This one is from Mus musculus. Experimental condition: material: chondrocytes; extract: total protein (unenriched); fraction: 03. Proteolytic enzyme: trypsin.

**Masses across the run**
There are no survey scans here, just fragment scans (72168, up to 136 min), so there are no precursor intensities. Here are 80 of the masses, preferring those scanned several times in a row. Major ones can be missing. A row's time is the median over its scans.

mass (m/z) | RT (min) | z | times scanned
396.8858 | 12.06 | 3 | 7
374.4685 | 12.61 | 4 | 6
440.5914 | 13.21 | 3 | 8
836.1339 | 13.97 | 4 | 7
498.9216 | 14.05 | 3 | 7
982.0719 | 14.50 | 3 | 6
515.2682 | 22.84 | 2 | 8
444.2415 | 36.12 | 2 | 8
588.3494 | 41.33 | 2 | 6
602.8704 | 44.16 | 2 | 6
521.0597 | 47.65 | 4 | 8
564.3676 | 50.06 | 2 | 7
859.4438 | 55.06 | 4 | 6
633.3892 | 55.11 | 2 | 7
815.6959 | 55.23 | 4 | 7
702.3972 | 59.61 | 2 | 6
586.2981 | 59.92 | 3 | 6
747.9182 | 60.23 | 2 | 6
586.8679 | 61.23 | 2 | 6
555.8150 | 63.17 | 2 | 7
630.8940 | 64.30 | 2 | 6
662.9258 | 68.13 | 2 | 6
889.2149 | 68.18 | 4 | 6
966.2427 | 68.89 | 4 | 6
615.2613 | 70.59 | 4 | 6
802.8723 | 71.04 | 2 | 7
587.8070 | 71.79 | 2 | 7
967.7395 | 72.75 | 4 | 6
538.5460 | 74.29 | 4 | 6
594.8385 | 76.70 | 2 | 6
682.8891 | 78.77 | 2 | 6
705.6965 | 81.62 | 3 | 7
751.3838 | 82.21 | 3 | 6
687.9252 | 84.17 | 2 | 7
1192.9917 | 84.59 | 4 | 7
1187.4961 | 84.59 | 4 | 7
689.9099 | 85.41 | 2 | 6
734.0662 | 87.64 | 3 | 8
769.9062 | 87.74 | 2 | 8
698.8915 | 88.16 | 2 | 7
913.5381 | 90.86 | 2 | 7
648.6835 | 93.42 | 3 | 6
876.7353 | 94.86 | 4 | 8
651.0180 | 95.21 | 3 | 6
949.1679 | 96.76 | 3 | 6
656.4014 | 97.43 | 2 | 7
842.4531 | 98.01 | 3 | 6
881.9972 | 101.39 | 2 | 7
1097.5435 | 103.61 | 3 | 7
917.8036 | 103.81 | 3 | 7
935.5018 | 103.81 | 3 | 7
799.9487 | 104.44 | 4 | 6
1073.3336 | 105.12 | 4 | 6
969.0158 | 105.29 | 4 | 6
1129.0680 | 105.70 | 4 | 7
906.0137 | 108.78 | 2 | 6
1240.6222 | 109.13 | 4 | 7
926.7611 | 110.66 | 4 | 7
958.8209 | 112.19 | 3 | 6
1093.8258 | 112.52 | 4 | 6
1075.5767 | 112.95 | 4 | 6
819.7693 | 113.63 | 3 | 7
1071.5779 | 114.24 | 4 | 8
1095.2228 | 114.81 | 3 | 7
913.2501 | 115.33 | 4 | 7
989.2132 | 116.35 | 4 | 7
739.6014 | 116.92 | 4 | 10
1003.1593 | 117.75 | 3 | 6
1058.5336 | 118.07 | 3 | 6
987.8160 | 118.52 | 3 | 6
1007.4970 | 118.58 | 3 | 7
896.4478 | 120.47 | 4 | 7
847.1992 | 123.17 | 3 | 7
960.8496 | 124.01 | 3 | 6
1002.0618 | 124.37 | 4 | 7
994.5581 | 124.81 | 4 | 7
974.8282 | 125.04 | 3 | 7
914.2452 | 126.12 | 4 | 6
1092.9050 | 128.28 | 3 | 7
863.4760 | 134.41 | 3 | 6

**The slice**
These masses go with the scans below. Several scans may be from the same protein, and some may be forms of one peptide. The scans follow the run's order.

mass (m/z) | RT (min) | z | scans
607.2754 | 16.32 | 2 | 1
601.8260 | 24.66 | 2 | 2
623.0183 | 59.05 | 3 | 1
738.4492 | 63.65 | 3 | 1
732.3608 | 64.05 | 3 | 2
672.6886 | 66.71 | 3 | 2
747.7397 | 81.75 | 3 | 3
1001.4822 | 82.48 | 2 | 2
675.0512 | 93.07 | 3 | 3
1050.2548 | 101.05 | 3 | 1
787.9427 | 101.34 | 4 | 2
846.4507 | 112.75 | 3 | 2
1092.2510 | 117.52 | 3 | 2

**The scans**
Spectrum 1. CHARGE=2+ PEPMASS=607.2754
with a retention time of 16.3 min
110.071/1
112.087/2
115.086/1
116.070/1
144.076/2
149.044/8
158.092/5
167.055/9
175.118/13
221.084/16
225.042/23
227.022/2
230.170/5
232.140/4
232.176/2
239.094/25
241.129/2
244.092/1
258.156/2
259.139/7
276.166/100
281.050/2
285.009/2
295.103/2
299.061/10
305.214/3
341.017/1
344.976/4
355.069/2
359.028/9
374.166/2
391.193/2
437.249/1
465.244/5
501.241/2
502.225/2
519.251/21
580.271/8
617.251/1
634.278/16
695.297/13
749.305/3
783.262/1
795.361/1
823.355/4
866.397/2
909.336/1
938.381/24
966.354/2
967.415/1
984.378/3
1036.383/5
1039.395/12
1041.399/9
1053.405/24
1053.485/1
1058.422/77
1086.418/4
Fragment matches:
imm. R-NH3: 112.09
y1-NH3+: 158.09
y1+: 175.12
internal DQ: 244.09
y2-H2O+: 258.16
y2-NH3+: 259.14
y2+: 276.17
whole tag: 305.21
y3-NH3+: 374.17
y3+: 391.19
a1+: 437.25
b1+: 465.24
y4-H2O+: 501.24
y4-NH3+: 502.23
y4+: 519.25
b2+: 580.27
y5-NH3+: 617.25
y5+: 634.28
b3+: 695.30
y6+: 749.31
a4+: 795.36
b4+: 823.36
b5+: 938.38
Best candidate: [TMTpro]-C[Carbamidomethyl]N[Deamidated]DQDTR, 99%

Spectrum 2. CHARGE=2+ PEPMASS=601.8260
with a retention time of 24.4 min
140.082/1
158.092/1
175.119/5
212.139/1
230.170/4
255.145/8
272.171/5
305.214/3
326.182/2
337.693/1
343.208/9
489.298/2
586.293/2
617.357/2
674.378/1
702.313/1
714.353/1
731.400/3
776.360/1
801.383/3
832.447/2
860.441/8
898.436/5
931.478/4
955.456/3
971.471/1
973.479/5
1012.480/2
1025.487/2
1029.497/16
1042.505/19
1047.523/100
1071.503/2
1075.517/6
Fragment matches:
y1-NH3+: 158.09
y1+: 175.12
y2-NH3+: 255.15
y2+: 272.17
whole tag: 305.21
y3-NH3+: 326.18
y3+: 343.21
b2+: 489.30
y6+: 586.29
b3+: 617.36
b4+: 674.38
y7+: 714.35
b5+: 731.40
y8+: 801.38
a6+: 832.45
b6+: 860.44
b7+: 931.48
Best candidate: [TMTpro]-PSQGGEAPR, 99%

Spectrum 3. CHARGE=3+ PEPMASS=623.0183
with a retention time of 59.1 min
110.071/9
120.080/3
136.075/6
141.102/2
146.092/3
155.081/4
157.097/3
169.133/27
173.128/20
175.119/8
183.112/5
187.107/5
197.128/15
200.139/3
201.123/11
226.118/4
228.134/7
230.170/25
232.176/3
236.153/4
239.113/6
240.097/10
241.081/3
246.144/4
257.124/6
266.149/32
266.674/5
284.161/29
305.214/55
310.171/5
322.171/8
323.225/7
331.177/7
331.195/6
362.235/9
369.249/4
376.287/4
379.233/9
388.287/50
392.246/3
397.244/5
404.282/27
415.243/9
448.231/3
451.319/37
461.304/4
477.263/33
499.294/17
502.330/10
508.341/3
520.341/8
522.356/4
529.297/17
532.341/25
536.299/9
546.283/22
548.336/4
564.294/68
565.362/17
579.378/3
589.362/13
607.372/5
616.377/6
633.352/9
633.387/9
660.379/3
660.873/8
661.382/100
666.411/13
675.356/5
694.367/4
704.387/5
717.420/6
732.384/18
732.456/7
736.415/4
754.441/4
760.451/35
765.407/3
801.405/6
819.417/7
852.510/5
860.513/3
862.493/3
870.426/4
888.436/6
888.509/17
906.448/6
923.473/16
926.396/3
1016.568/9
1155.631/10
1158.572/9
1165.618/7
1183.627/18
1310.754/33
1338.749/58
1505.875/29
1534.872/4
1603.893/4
Fragment matches:
y2-H2O+: 228.13
y2+: 246.14
internal PVS-H2O: 266.15
internal PVS: 284.16
whole tag: 305.21
b1+: 362.24
internal PVSI: 397.24
b2+: 477.26
y5+: 529.30
a3+: 536.30
b3-H2O+: 546.28
b3+: 564.29
internal SSK[TMTpro]-H2O: 589.36
internal SSK[TMTpro]: 607.37
b8-H2O++: 660.87
a5+: 704.39
b5+: 732.38
b6-H2O+: 801.41
b6+: 819.42
b7-H2O+: 888.44
b7+: 906.45
a8+: 1310.75
b8+: 1338.75
b10+: 1534.87
b11-H2O+: 1603.89
Best candidate: [TMTpro]-GDSPASSK[TMTpro]PVSIN, 99%

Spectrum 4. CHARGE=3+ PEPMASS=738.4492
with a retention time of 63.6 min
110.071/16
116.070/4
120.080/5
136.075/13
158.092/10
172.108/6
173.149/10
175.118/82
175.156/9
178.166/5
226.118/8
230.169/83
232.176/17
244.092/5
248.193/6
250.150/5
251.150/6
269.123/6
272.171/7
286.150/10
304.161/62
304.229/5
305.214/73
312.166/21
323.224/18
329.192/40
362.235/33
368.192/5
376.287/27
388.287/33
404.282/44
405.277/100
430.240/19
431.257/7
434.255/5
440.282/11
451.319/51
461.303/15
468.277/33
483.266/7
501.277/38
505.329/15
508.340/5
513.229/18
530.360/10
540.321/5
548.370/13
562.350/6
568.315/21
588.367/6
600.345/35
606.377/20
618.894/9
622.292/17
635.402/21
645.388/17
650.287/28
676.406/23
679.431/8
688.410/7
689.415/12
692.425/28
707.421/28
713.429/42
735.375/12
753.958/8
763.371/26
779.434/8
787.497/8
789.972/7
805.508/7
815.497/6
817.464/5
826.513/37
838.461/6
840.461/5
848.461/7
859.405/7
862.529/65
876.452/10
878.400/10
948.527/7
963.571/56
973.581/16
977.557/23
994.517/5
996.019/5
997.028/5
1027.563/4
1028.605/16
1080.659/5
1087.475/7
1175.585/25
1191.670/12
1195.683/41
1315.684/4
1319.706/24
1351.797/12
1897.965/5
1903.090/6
Fragment matches:
whole tag: 305.21
a1+: 376.29
b1+: 404.28
y1+: 451.32
b2+: 505.33
b3-H2O+: 588.37
b3+: 606.38
b6++: 618.89
y3+: 635.40
internal PK[TMTpro]N[Deamidated]: 645.39
b7++: 676.41
a4+: 679.43
b4-H2O+: 689.42
y4+: 692.43
b4+: 707.42
y9++: 753.96
y5-H2O+: 787.50
b10++: 789.97
y5+: 805.51
internal PK[TMTpro]N[Deamidated]GL: 815.50
y6+: 862.53
y7+: 977.56
b7+: 1351.80
Best candidate: [TMTpro]-VTTTPK[TMTpro]N[Deamidated]GLGPSK[TMTpro], 95%

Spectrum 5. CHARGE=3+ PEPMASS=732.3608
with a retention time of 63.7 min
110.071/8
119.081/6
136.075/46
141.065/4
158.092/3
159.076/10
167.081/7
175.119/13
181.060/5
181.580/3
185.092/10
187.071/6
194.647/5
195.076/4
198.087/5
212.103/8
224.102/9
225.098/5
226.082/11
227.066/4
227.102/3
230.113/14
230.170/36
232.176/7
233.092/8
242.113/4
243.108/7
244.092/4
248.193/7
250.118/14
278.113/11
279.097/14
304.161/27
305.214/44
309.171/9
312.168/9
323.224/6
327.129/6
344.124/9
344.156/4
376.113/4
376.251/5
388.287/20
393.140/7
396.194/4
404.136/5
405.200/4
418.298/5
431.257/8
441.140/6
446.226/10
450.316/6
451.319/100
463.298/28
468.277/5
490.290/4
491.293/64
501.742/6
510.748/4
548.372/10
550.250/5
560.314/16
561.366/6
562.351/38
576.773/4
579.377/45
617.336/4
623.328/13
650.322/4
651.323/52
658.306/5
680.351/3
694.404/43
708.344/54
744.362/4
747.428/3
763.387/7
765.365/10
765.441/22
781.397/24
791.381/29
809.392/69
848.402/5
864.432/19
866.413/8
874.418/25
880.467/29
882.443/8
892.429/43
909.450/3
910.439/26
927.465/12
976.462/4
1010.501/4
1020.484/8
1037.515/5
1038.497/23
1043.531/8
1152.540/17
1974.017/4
Fragment matches:
imm. Y: 136.08
internal GT-H2O: 141.07
internal GT: 159.08
internal DA: 187.07
internal TQ-H2O: 212.10
internal TQ: 230.11
internal QN: 243.11
internal DQ: 244.09
internal NY-CO: 250.12
internal NY: 278.11
internal YD: 279.10
whole tag: 305.21
internal TQN: 344.16
internal NYD: 393.14
y1+: 451.32
a1+: 463.30
b1+: 491.29
y2-H2O+: 561.37
y2-NH3+: 562.35
y2+: 579.38
a2+: 623.33
b2+: 651.32
a3+: 680.35
y3+: 694.40
b3+: 708.34
y10++: 744.36
y4-H2O+: 747.43
y4+: 765.44
a4+: 781.40
b4-H2O+: 791.38
b4+: 809.39
y5+: 880.47
a5+: 882.44
b5-H2O+: 892.43
b5+: 910.44
a6+: 1010.50
b6-H2O+: 1020.48
b6+: 1038.50
y6+: 1043.53
b7+: 1152.54
Best candidate: [TMTpro]-WC[Carbamidomethyl]GTTQNYDADQK[TMTpro], 99%

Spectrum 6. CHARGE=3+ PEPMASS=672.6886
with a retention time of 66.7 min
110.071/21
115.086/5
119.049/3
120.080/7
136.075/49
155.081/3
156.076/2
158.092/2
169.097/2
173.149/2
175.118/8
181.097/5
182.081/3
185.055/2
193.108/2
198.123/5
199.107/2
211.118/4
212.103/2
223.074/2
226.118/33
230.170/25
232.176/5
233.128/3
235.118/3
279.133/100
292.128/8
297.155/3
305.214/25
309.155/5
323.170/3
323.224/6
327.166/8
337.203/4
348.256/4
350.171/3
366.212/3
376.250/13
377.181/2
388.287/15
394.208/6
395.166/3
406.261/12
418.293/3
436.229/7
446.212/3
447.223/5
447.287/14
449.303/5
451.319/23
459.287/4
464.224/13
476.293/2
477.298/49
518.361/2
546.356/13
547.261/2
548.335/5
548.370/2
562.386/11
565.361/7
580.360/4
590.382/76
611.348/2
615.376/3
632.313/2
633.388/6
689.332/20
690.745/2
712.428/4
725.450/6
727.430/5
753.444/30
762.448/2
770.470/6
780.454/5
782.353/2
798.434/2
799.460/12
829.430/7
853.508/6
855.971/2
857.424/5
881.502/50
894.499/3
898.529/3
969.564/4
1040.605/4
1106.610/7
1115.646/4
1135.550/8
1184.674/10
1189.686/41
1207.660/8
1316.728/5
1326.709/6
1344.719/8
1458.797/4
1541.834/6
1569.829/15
Fragment matches:
imm. H: 110.07
imm. Y: 136.08
internal PA: 169.10
y1+: 182.08
internal QP-CO: 198.12
internal QP: 226.12
internal HP: 235.12
y2+: 279.13
internal YQ: 292.13
internal QPA: 297.16
whole tag: 305.21
internal PQT-H2O: 309.16
internal PQP: 323.17
internal PQT: 327.17
y3+: 350.17
internal PQPA: 394.21
b1+: 406.26
y4+: 447.22
a2+: 449.30
b2-H2O+: 459.29
internal PQTH: 464.22
b2+: 477.30
a3+: 562.39
b3+: 590.38
y11++: 632.31
internal PQTHPQ: 689.33
a4+: 725.45
b4+: 753.44
a5+: 853.51
b5+: 881.50
b7+: 1106.61
y10+: 1135.55
b8+: 1207.66
a9+: 1316.73
b9-H2O+: 1326.71
b9+: 1344.72
a11+: 1541.83
b11+: 1569.83
Best candidate: [TMTpro]-TAIYQPQTHPQPAPY, 99%

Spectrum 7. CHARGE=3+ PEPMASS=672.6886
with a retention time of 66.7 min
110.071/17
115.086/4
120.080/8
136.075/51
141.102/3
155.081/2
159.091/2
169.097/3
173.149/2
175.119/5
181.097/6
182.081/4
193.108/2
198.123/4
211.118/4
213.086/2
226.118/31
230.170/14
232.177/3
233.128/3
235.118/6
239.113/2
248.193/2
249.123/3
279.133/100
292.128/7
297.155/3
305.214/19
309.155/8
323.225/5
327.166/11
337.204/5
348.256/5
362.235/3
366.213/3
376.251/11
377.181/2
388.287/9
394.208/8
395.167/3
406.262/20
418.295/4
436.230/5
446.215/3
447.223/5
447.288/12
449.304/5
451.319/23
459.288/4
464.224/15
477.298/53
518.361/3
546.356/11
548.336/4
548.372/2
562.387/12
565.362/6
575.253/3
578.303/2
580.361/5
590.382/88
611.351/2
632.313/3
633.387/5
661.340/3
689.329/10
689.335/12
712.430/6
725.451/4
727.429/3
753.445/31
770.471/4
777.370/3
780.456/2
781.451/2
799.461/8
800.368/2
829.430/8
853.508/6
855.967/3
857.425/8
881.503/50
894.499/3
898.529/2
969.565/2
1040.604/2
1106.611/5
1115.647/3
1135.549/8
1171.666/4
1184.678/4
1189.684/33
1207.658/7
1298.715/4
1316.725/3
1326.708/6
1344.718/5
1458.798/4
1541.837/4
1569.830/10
The same precursor as scan 6 and at about the same time. Shared peaks include scan 6's b8+, b9+, b11+, y1+, y2+, y4+, y10+ and y11++.
Fragment matches:
imm. H: 110.07
imm. Y: 136.08
internal PA-CO: 141.10
internal PA: 169.10
y1+: 182.08
internal QP-CO: 198.12
internal TH-CO: 211.12
internal QP: 226.12
internal HP: 235.12
internal TH: 239.11
y2+: 279.13
internal YQ: 292.13
internal QPA: 297.16
whole tag: 305.21
internal PQT-H2O: 309.16
internal PQT: 327.17
internal PQPA: 394.21
b1+: 406.26
y4+: 447.22
a2+: 449.30
b2-H2O+: 459.29
internal PQTH: 464.22
b2+: 477.30
a3+: 562.39
b3+: 590.38
y11++: 632.31
internal PQTHPQ: 689.34
a4+: 725.45
b4+: 753.45
a5+: 853.51
b5+: 881.50
b7+: 1106.61
y10+: 1135.55
b8+: 1207.66
a9+: 1316.73
b9-H2O+: 1326.71
b9+: 1344.72
a11+: 1541.84
b11+: 1569.83
Best candidate: [TMTpro]-TAIYQPQTHPQPAPY, 99%

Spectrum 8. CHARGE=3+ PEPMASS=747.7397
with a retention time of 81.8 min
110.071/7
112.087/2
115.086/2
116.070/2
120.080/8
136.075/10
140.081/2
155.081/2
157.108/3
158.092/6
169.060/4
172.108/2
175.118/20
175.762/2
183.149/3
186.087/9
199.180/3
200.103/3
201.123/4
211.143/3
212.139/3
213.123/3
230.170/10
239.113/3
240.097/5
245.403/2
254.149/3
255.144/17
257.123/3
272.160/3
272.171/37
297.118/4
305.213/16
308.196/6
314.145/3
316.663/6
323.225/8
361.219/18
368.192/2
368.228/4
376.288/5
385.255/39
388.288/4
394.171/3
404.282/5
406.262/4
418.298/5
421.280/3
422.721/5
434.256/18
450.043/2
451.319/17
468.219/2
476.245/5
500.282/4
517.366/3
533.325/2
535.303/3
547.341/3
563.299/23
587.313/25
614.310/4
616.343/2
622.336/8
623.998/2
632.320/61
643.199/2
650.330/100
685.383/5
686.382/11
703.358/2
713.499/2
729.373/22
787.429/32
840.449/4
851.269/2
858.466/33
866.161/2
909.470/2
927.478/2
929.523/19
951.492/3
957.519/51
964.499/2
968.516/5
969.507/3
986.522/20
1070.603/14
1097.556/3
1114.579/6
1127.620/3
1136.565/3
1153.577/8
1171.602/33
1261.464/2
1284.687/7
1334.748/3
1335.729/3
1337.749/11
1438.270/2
Fragment matches:
imm. R-NH3: 112.09
y1-H2O+: 157.11
y1-NH3+: 158.09
internal QA-CO: 172.11
y1+: 175.12
internal PL-CO: 183.15
internal GQ: 186.09
internal QA: 200.10
internal TV: 201.12
internal PL: 211.14
internal ATV-H2O: 254.15
y2-NH3+: 255.14
internal QQ: 257.12
internal ATV: 272.16
y2+: 272.17
whole tag: 305.21
internal PPL: 308.20
internal GQQ: 314.15
y3-NH3+: 368.23
y3+: 385.26
a1+: 406.26
internal PPLI: 421.28
b1+: 434.26
y4+: 500.28
a2+: 535.30
b2+: 563.30
y5+: 587.31
a3+: 622.34
b3-H2O+: 632.32
b3+: 650.33
y6+: 686.38
b4-H2O+: 729.37
y7+: 787.43
y8-H2O+: 840.45
y8+: 858.47
a6+: 929.52
b6+: 957.52
y9-H2O+: 968.52
y9+: 986.52
b7+: 1070.60
y10-NH3+: 1097.56
y10+: 1114.58
b8+: 1127.62
y11+: 1171.60
y12+: 1284.69
Best candidate: [TMTpro]-EESPPLIGQQATVSDIPR, 99%

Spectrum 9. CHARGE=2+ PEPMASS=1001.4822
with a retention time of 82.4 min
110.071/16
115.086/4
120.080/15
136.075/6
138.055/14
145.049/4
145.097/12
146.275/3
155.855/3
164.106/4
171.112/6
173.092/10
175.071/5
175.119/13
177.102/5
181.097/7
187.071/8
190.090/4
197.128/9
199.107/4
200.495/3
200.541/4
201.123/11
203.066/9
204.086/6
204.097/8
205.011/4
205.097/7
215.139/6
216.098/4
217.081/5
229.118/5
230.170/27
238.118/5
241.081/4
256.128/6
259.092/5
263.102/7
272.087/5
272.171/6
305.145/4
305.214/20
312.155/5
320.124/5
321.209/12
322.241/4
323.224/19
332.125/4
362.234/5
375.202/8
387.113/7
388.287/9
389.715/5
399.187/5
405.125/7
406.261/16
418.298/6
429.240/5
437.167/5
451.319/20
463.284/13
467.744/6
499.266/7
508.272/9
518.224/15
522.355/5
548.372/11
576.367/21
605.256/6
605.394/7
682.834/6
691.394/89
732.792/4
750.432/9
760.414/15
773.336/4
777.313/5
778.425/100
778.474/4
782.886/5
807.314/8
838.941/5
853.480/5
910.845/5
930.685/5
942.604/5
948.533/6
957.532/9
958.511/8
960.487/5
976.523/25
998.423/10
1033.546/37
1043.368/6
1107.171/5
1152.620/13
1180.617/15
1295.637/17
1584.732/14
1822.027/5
Fragment matches:
imm. F: 120.08
internal TA-CO: 145.10
internal GL: 171.11
internal TA: 173.09
internal SS: 175.07
internal GF-CO: 177.10
internal PT-H2O: 181.10
y2-NH3+: 187.07
internal IT-H2O: 197.13
internal PT: 199.11
internal LD-CO: 201.12
internal DS: 203.07
y2+: 204.10
internal GF: 205.10
internal IT: 215.14
internal LD: 229.12
internal PTG-H2O: 238.12
internal PTG: 256.13
internal FD: 263.10
y3+: 305.15
whole tag: 305.21
internal GFD: 320.12
internal DSSD: 405.13
b1+: 406.26
internal FDSS: 437.17
b2+: 463.28
internal PTGFD: 518.22
a3+: 548.37
b3+: 576.37
internal PTGFDS: 605.26
b4+: 691.39
a5+: 750.43
b5-H2O+: 760.41
b5+: 778.43
a7+: 948.53
b7-H2O+: 958.51
b7+: 976.52
b8+: 1033.55
a9+: 1152.62
b9+: 1180.62
b10+: 1295.64
b13+: 1584.73
Best candidate: [TMTpro]-TGLDSPTGFDSSDITAN, 99%

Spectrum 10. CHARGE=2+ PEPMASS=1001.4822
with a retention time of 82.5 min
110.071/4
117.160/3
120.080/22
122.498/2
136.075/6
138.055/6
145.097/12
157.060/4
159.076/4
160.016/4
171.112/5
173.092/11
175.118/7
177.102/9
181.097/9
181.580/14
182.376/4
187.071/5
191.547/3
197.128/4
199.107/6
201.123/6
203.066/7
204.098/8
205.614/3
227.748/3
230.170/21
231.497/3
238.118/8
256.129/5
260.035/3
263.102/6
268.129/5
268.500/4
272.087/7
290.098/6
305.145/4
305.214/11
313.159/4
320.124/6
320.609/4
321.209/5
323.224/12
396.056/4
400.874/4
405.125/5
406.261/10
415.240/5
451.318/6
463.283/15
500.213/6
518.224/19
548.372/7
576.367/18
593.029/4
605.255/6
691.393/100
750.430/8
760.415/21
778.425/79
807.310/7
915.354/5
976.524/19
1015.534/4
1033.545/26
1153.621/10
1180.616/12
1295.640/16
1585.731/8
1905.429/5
Same precursor as scan 9 and at about the same time. Shared peaks include that scan's b4+, b5+, b7+, b8+, b9+, b10+, y2+ and y3+.
Fragment matches:
imm. F: 120.08
internal TA-CO: 145.10
internal TG: 159.08
internal GL: 171.11
internal TA: 173.09
internal PT-H2O: 181.10
y2-NH3+: 187.07
internal PT: 199.11
internal DS: 203.07
y2+: 204.10
internal PTG-H2O: 238.12
internal PTG: 256.13
internal FD: 263.10
internal DSS-H2O: 272.09
internal DSS: 290.10
y3+: 305.15
whole tag: 305.21
internal GFD: 320.12
internal DSSD: 405.13
b1+: 406.26
b2+: 463.28
internal PTGFD: 518.22
a3+: 548.37
b3+: 576.37
internal PTGFDS: 605.26
b4+: 691.39
a5+: 750.43
b5-H2O+: 760.42
b5+: 778.43
b7+: 976.52
b8-H2O+: 1015.53
b8+: 1033.55
b9+: 1180.62
b10+: 1295.64
Best candidate: [TMTpro]-TGLDSPTGFDSSDITAN, 99%

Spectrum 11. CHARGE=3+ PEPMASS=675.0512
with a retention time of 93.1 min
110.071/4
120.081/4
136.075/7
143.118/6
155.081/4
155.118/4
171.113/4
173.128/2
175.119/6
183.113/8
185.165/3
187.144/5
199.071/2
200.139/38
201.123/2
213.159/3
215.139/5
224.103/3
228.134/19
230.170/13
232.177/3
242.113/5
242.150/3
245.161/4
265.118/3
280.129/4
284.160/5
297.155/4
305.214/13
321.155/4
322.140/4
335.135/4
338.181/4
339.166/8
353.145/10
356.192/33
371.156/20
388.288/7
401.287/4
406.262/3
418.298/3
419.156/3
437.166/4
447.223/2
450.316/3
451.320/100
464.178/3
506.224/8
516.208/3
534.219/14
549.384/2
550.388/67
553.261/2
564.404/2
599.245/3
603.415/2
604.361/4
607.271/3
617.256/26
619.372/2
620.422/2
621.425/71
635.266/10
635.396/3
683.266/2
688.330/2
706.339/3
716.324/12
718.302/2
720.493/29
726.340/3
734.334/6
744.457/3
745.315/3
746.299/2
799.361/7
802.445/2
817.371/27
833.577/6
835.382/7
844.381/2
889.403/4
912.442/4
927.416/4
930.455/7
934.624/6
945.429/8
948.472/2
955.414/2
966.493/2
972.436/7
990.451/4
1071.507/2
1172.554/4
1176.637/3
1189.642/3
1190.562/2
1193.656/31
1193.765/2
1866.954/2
Fragment matches:
imm. Y: 136.08
internal VA-CO: 143.12
internal PG: 155.08
internal VA: 171.11
internal TV-CO: 173.13
internal TV-H2O: 183.11
internal LV-CO: 185.17
internal TL-CO: 187.14
a2+: 200.14
internal TV: 201.12
internal LV: 213.16
internal TL: 215.14
internal PGS-H2O: 224.10
b2+: 228.13
internal PGS: 242.11
internal LQ: 242.15
internal YT: 265.12
whole tag: 305.21
b3-H2O+: 338.18
b3-NH3+: 339.17
b3+: 356.19
internal PGSE: 371.16
internal GSEY: 437.17
y1+: 451.32
internal PGSEY: 534.22
y2+: 550.39
y3-H2O+: 603.42
y3+: 621.43
internal PGSEYT: 635.27
y4+: 720.49
b7+: 726.34
y5+: 833.58
b8+: 889.40
y6+: 934.62
b9-H2O+: 972.44
b9+: 990.45
b10-H2O+: 1071.51
b11-H2O+: 1172.55
b11+: 1190.56
Best candidate: NLQPGSEYTVTLVAVK[TMTpro], 99%

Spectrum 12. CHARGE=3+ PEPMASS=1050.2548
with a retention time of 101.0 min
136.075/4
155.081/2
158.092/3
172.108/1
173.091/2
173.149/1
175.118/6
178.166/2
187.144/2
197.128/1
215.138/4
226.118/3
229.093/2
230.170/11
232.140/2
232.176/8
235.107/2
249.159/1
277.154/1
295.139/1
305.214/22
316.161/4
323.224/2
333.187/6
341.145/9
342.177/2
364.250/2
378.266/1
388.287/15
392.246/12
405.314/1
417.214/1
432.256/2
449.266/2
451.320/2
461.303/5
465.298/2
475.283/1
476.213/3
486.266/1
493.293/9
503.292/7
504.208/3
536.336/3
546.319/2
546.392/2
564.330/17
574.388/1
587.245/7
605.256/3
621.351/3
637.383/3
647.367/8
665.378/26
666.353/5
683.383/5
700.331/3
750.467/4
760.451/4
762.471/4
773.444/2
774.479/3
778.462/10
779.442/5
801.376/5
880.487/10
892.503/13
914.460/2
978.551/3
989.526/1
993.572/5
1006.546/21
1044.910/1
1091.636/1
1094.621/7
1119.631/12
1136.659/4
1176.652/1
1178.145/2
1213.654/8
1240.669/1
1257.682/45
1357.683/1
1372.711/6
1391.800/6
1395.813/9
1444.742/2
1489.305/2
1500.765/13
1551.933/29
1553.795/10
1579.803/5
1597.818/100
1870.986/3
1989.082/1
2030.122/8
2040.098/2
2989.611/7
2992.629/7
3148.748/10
Fragment matches:
imm. Y: 136.08
internal PG: 155.08
y1-NH3+: 158.09
internal TA: 173.09
y1+: 175.12
internal TI-CO: 187.14
internal TI-H2O: 197.13
internal TI: 215.14
internal PGA: 226.12
internal NN: 229.09
y2+: 232.14
internal YA: 235.11
internal LY-CO: 249.16
internal LY: 277.15
whole tag: 305.21
y3-NH3+: 316.16
y3+: 333.19
internal PGAD: 341.15
internal INN: 342.18
a1+: 364.25
b1+: 392.25
y4+: 432.26
a2+: 465.30
b2-H2O+: 475.28
y5-NH3+: 486.27
b2+: 493.29
y5+: 503.29
internal PGADY: 504.21
a3+: 536.34
b3-H2O+: 546.32
internal IK[TMTpro]: 546.39
b3+: 564.33
internal PGADYT: 605.26
a4+: 637.38
b4-H2O+: 647.37
b4+: 665.38
y6+: 666.35
a5+: 750.47
b5-H2O+: 760.45
internal NNIK[TMTpro]: 774.48
b5+: 778.46
y7+: 779.44
y8+: 880.49
b6+: 892.50
a7+: 978.55
b7-NH3+: 989.53
y9+: 993.57
b7+: 1006.55
a8+: 1091.64
y10+: 1094.62
b8+: 1119.63
b17-H2O++: 1176.65
y11+: 1257.68
y12+: 1372.71
y14+: 1500.77
b9+: 1551.93
y15-H2O+: 1579.80
y15+: 1597.82
y16+: 2030.12
prec+: 3148.75
Best candidate: [TMTpro]-STATINNIK[TMTpro]PGADYTITLYAVTGR, 99%

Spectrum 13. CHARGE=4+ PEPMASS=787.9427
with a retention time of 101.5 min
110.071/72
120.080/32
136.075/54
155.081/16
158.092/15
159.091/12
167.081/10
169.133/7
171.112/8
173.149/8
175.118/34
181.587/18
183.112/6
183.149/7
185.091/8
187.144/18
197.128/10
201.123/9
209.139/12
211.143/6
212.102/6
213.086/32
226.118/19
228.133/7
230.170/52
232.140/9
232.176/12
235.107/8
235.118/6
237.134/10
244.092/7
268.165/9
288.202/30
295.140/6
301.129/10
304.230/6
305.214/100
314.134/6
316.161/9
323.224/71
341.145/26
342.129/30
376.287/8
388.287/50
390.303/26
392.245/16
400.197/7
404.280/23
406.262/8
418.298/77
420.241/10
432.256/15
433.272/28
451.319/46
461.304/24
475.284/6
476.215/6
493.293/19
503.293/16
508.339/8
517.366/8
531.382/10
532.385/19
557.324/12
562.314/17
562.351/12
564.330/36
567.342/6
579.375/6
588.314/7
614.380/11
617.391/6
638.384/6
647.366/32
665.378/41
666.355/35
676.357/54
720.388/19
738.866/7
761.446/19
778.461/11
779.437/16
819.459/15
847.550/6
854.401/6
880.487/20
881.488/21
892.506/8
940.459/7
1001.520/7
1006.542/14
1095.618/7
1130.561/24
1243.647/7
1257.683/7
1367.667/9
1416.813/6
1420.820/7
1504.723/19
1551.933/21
Same neutral mass as scan 12, at another charge and at about the same time. Shared peaks include scan 12's y1+, y2+, y4+, y5+, y6+, y7+, y8+ and y11+.
Fragment matches:
imm. Y: 136.08
y1-NH3+: 158.09
y1+: 175.12
internal PGA: 226.12
y2+: 232.14
internal GAD: 244.09
whole tag: 305.21
y3-NH3+: 316.16
internal PGAD: 341.15
b1+: 392.25
y4+: 432.26
b2-H2O+: 475.28
b2+: 493.29
y5+: 503.29
b3+: 564.33
b4-H2O+: 647.37
b4+: 665.38
y6+: 666.36
b5+: 778.46
y7+: 779.44
y8+: 880.49
y8+ 13C: 881.49
b6+: 892.51
b7+: 1006.54
y11+: 1257.68
b9+: 1551.93
Best candidate: [TMTpro]-STATINNIK[TMTpro]PGADYTITLYAVTGR, 99%

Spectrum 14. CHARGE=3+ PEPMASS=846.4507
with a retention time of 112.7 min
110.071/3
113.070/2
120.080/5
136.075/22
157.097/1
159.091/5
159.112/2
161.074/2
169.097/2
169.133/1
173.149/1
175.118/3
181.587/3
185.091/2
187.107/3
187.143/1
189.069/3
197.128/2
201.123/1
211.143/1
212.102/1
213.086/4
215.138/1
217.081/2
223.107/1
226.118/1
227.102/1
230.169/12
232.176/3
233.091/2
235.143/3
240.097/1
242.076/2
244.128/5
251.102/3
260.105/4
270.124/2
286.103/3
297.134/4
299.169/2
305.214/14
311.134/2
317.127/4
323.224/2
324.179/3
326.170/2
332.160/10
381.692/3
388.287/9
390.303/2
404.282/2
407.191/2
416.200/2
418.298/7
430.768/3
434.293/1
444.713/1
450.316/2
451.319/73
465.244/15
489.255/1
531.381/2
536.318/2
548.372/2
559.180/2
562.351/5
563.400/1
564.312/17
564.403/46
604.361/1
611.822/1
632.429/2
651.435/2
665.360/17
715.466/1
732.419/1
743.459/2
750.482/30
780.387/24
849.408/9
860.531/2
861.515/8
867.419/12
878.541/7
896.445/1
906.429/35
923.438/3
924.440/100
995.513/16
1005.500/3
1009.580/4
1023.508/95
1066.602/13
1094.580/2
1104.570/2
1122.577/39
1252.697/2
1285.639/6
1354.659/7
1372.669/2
Fragment matches:
imm. Y: 136.08
internal GV: 157.10
imm. W: 159.09
internal SV-CO: 159.11
internal GM-CO: 161.07
internal SV-H2O: 169.10
internal SV: 187.11
internal GM: 189.07
internal VT: 201.12
internal TD: 217.08
internal YS-CO: 223.11
internal SGV-H2O: 226.12
internal YS-H2O: 233.09
internal SGV: 244.13
internal YS: 251.10
internal MQ: 260.11
whole tag: 305.21
internal GMQ: 317.13
internal YSVG: 407.19
y1-NH3+: 434.29
y1+: 451.32
b1+: 465.24
a2+: 536.32
b2+: 564.31
y2+: 564.40
b3+: 665.36
y3+: 750.48
b4+: 780.39
b5-H2O+: 849.41
y4-H2O+: 860.53
y4-NH3+: 861.52
b5+: 867.42
y4+: 878.54
a6+: 896.45
b6-H2O+: 906.43
b6+: 924.44
a7+: 995.51
b7-H2O+: 1005.50
y5+: 1009.58
b7+: 1023.51
y6+: 1066.60
a8+: 1094.58
b8-H2O+: 1104.57
b8+: 1122.58
y8+: 1252.70
b9+: 1285.64
b10-H2O+: 1354.66
b10+: 1372.67
Best candidate: [TMTpro]-C[Carbamidomethyl]VTDSGVVYSVGMQWLK[TMTpro], 99%

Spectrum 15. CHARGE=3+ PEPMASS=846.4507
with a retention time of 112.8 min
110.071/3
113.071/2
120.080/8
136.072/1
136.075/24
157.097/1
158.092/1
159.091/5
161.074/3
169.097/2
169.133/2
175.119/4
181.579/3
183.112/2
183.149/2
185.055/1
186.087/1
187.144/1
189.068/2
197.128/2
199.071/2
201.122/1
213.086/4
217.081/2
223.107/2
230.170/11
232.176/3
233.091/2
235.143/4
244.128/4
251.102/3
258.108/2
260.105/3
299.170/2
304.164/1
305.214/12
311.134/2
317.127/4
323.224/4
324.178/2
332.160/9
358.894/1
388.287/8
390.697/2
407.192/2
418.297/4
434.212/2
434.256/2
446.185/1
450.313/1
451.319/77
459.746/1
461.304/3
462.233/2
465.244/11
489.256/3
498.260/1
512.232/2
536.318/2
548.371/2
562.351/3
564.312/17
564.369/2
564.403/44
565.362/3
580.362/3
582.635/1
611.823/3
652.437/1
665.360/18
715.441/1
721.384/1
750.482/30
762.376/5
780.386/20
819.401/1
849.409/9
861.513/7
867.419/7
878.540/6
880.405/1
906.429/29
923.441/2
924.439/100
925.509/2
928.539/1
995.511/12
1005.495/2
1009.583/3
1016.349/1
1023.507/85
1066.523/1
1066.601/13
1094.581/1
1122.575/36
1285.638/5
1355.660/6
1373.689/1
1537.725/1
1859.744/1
Same precursor as scan 14 and at about the same time. Shared peaks include scan 14's b8+, b9+, y1+, y2+, y3+, y4+, y5+ and y6+.
Fragment matches:
imm. Y: 136.08
internal GV: 157.10
imm. W: 159.09
internal GM-CO: 161.07
internal VT-H2O: 183.11
internal GM: 189.07
internal TD-H2O: 199.07
internal VT: 201.12
internal TD: 217.08
internal YS-CO: 223.11
internal YS-H2O: 233.09
internal SGV: 244.13
internal YS: 251.10
internal MQ: 260.11
whole tag: 305.21
internal GMQ: 317.13
internal YSVG: 407.19
internal MQW: 446.19
y1+: 451.32
b1+: 465.24
a2+: 536.32
b2+: 564.31
y2+: 564.40
b3+: 665.36
y3+: 750.48
b4-H2O+: 762.38
b4+: 780.39
b5-H2O+: 849.41
y4-NH3+: 861.51
b5+: 867.42
y4+: 878.54
b6-H2O+: 906.43
b6+: 924.44
a7+: 995.51
b7-H2O+: 1005.50
y5+: 1009.58
b7+: 1023.51
y6+: 1066.60
a8+: 1094.58
b8+: 1122.58
b9+: 1285.64
Best candidate: [TMTpro]-C[Carbamidomethyl]VTDSGVVYSVGMQWLK[TMTpro], 99%

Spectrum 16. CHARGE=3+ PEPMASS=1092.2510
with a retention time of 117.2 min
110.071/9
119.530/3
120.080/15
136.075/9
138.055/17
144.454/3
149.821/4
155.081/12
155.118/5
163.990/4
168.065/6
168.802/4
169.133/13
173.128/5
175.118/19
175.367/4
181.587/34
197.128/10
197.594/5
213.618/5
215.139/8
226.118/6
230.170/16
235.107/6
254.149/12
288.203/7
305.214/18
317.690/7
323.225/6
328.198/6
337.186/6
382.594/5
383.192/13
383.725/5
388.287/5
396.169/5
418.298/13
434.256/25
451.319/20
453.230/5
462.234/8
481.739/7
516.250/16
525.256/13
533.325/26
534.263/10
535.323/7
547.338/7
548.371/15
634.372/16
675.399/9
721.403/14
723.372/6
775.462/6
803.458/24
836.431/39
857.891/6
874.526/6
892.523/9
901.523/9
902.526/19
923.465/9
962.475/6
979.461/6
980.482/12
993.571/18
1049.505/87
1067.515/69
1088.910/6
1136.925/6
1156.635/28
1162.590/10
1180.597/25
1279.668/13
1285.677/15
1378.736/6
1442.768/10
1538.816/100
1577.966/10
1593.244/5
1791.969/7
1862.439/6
Fragment matches:
imm. Y: 136.08
internal PG: 155.08
y1+: 175.12
internal LT-H2O: 197.13
internal LT: 215.14
internal PGV: 254.15
y2+: 288.20
whole tag: 305.21
internal PGVE: 383.19
b1+: 434.26
b2+: 533.33
b3+: 634.37
b4+: 721.40
b5+: 836.43
y7+: 892.52
b6+: 923.47
b7-H2O+: 962.48
b7+: 980.48
y8+: 993.57
b8-H2O+: 1049.51
b8+: 1067.52
y9+: 1156.64
b9-H2O+: 1162.59
b9+: 1180.60
b10+: 1279.67
y10+: 1285.68
b11+: 1378.74
y13+: 1538.82
y16-H2O+: 1791.97
Best candidate: [TMTpro]-EVTSDSGSIVVSGLTPGVEYTYTIQVLR, 99%

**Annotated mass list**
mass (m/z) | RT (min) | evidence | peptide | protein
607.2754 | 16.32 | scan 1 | [TMTpro]-C[Carbamidomethyl]N[Deamidated]DQDTR | Fn1
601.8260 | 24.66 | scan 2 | [TMTpro]-PSQGGEAPR | Fn1
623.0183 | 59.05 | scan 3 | [TMTpro]-GDSPASSK[TMTpro]PVSIN | Fn1
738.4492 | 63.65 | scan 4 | [TMTpro]-VTTTPK[TMTpro]N[Deamidated]GLGPSK[TMTpro] | Fn1
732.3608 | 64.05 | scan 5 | [TMTpro]-WC[Carbamidomethyl]GTTQNYDADQK[TMTpro] | Fn1
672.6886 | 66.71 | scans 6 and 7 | [TMTpro]-TAIYQPQTHPQPAPY | Fn1
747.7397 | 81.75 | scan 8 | [TMTpro]-EESPPLIGQQATVSDIPR | Fn1
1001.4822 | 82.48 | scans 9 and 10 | [TMTpro]-TGLDSPTGFDSSDITAN | Fn1
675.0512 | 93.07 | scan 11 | NLQPGSEYTVTLVAVK[TMTpro] | Fn1
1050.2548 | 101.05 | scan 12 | [TMTpro]-STATINNIK[TMTpro]PGADYTITLYAVTGR | Fn1
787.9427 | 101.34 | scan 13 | [TMTpro]-STATINNIK[TMTpro]PGADYTITLYAVTGR | Fn1
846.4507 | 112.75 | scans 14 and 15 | [TMTpro]-C[Carbamidomethyl]VTDSGVVYSVGMQWLK[TMTpro] | Fn1
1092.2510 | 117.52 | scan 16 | [TMTpro]-EVTSDSGSIVVSGLTPGVEYTYTIQVLR | Fn1

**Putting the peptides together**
- Scans 1, 2, 3, 4, 5, 6, 7, 8, 9, 10, 11, 12, 13, 14, 15 and 16: 12 peptides of Fibronectin (Fn1, P11276). These scans cover residues 232-238, 291-305, 308-324, 445-457, 1054-1069, 1120-1156, 1446-1462, 1525-1542, 1591-1627 and 1664-1676 of its 2477 residues.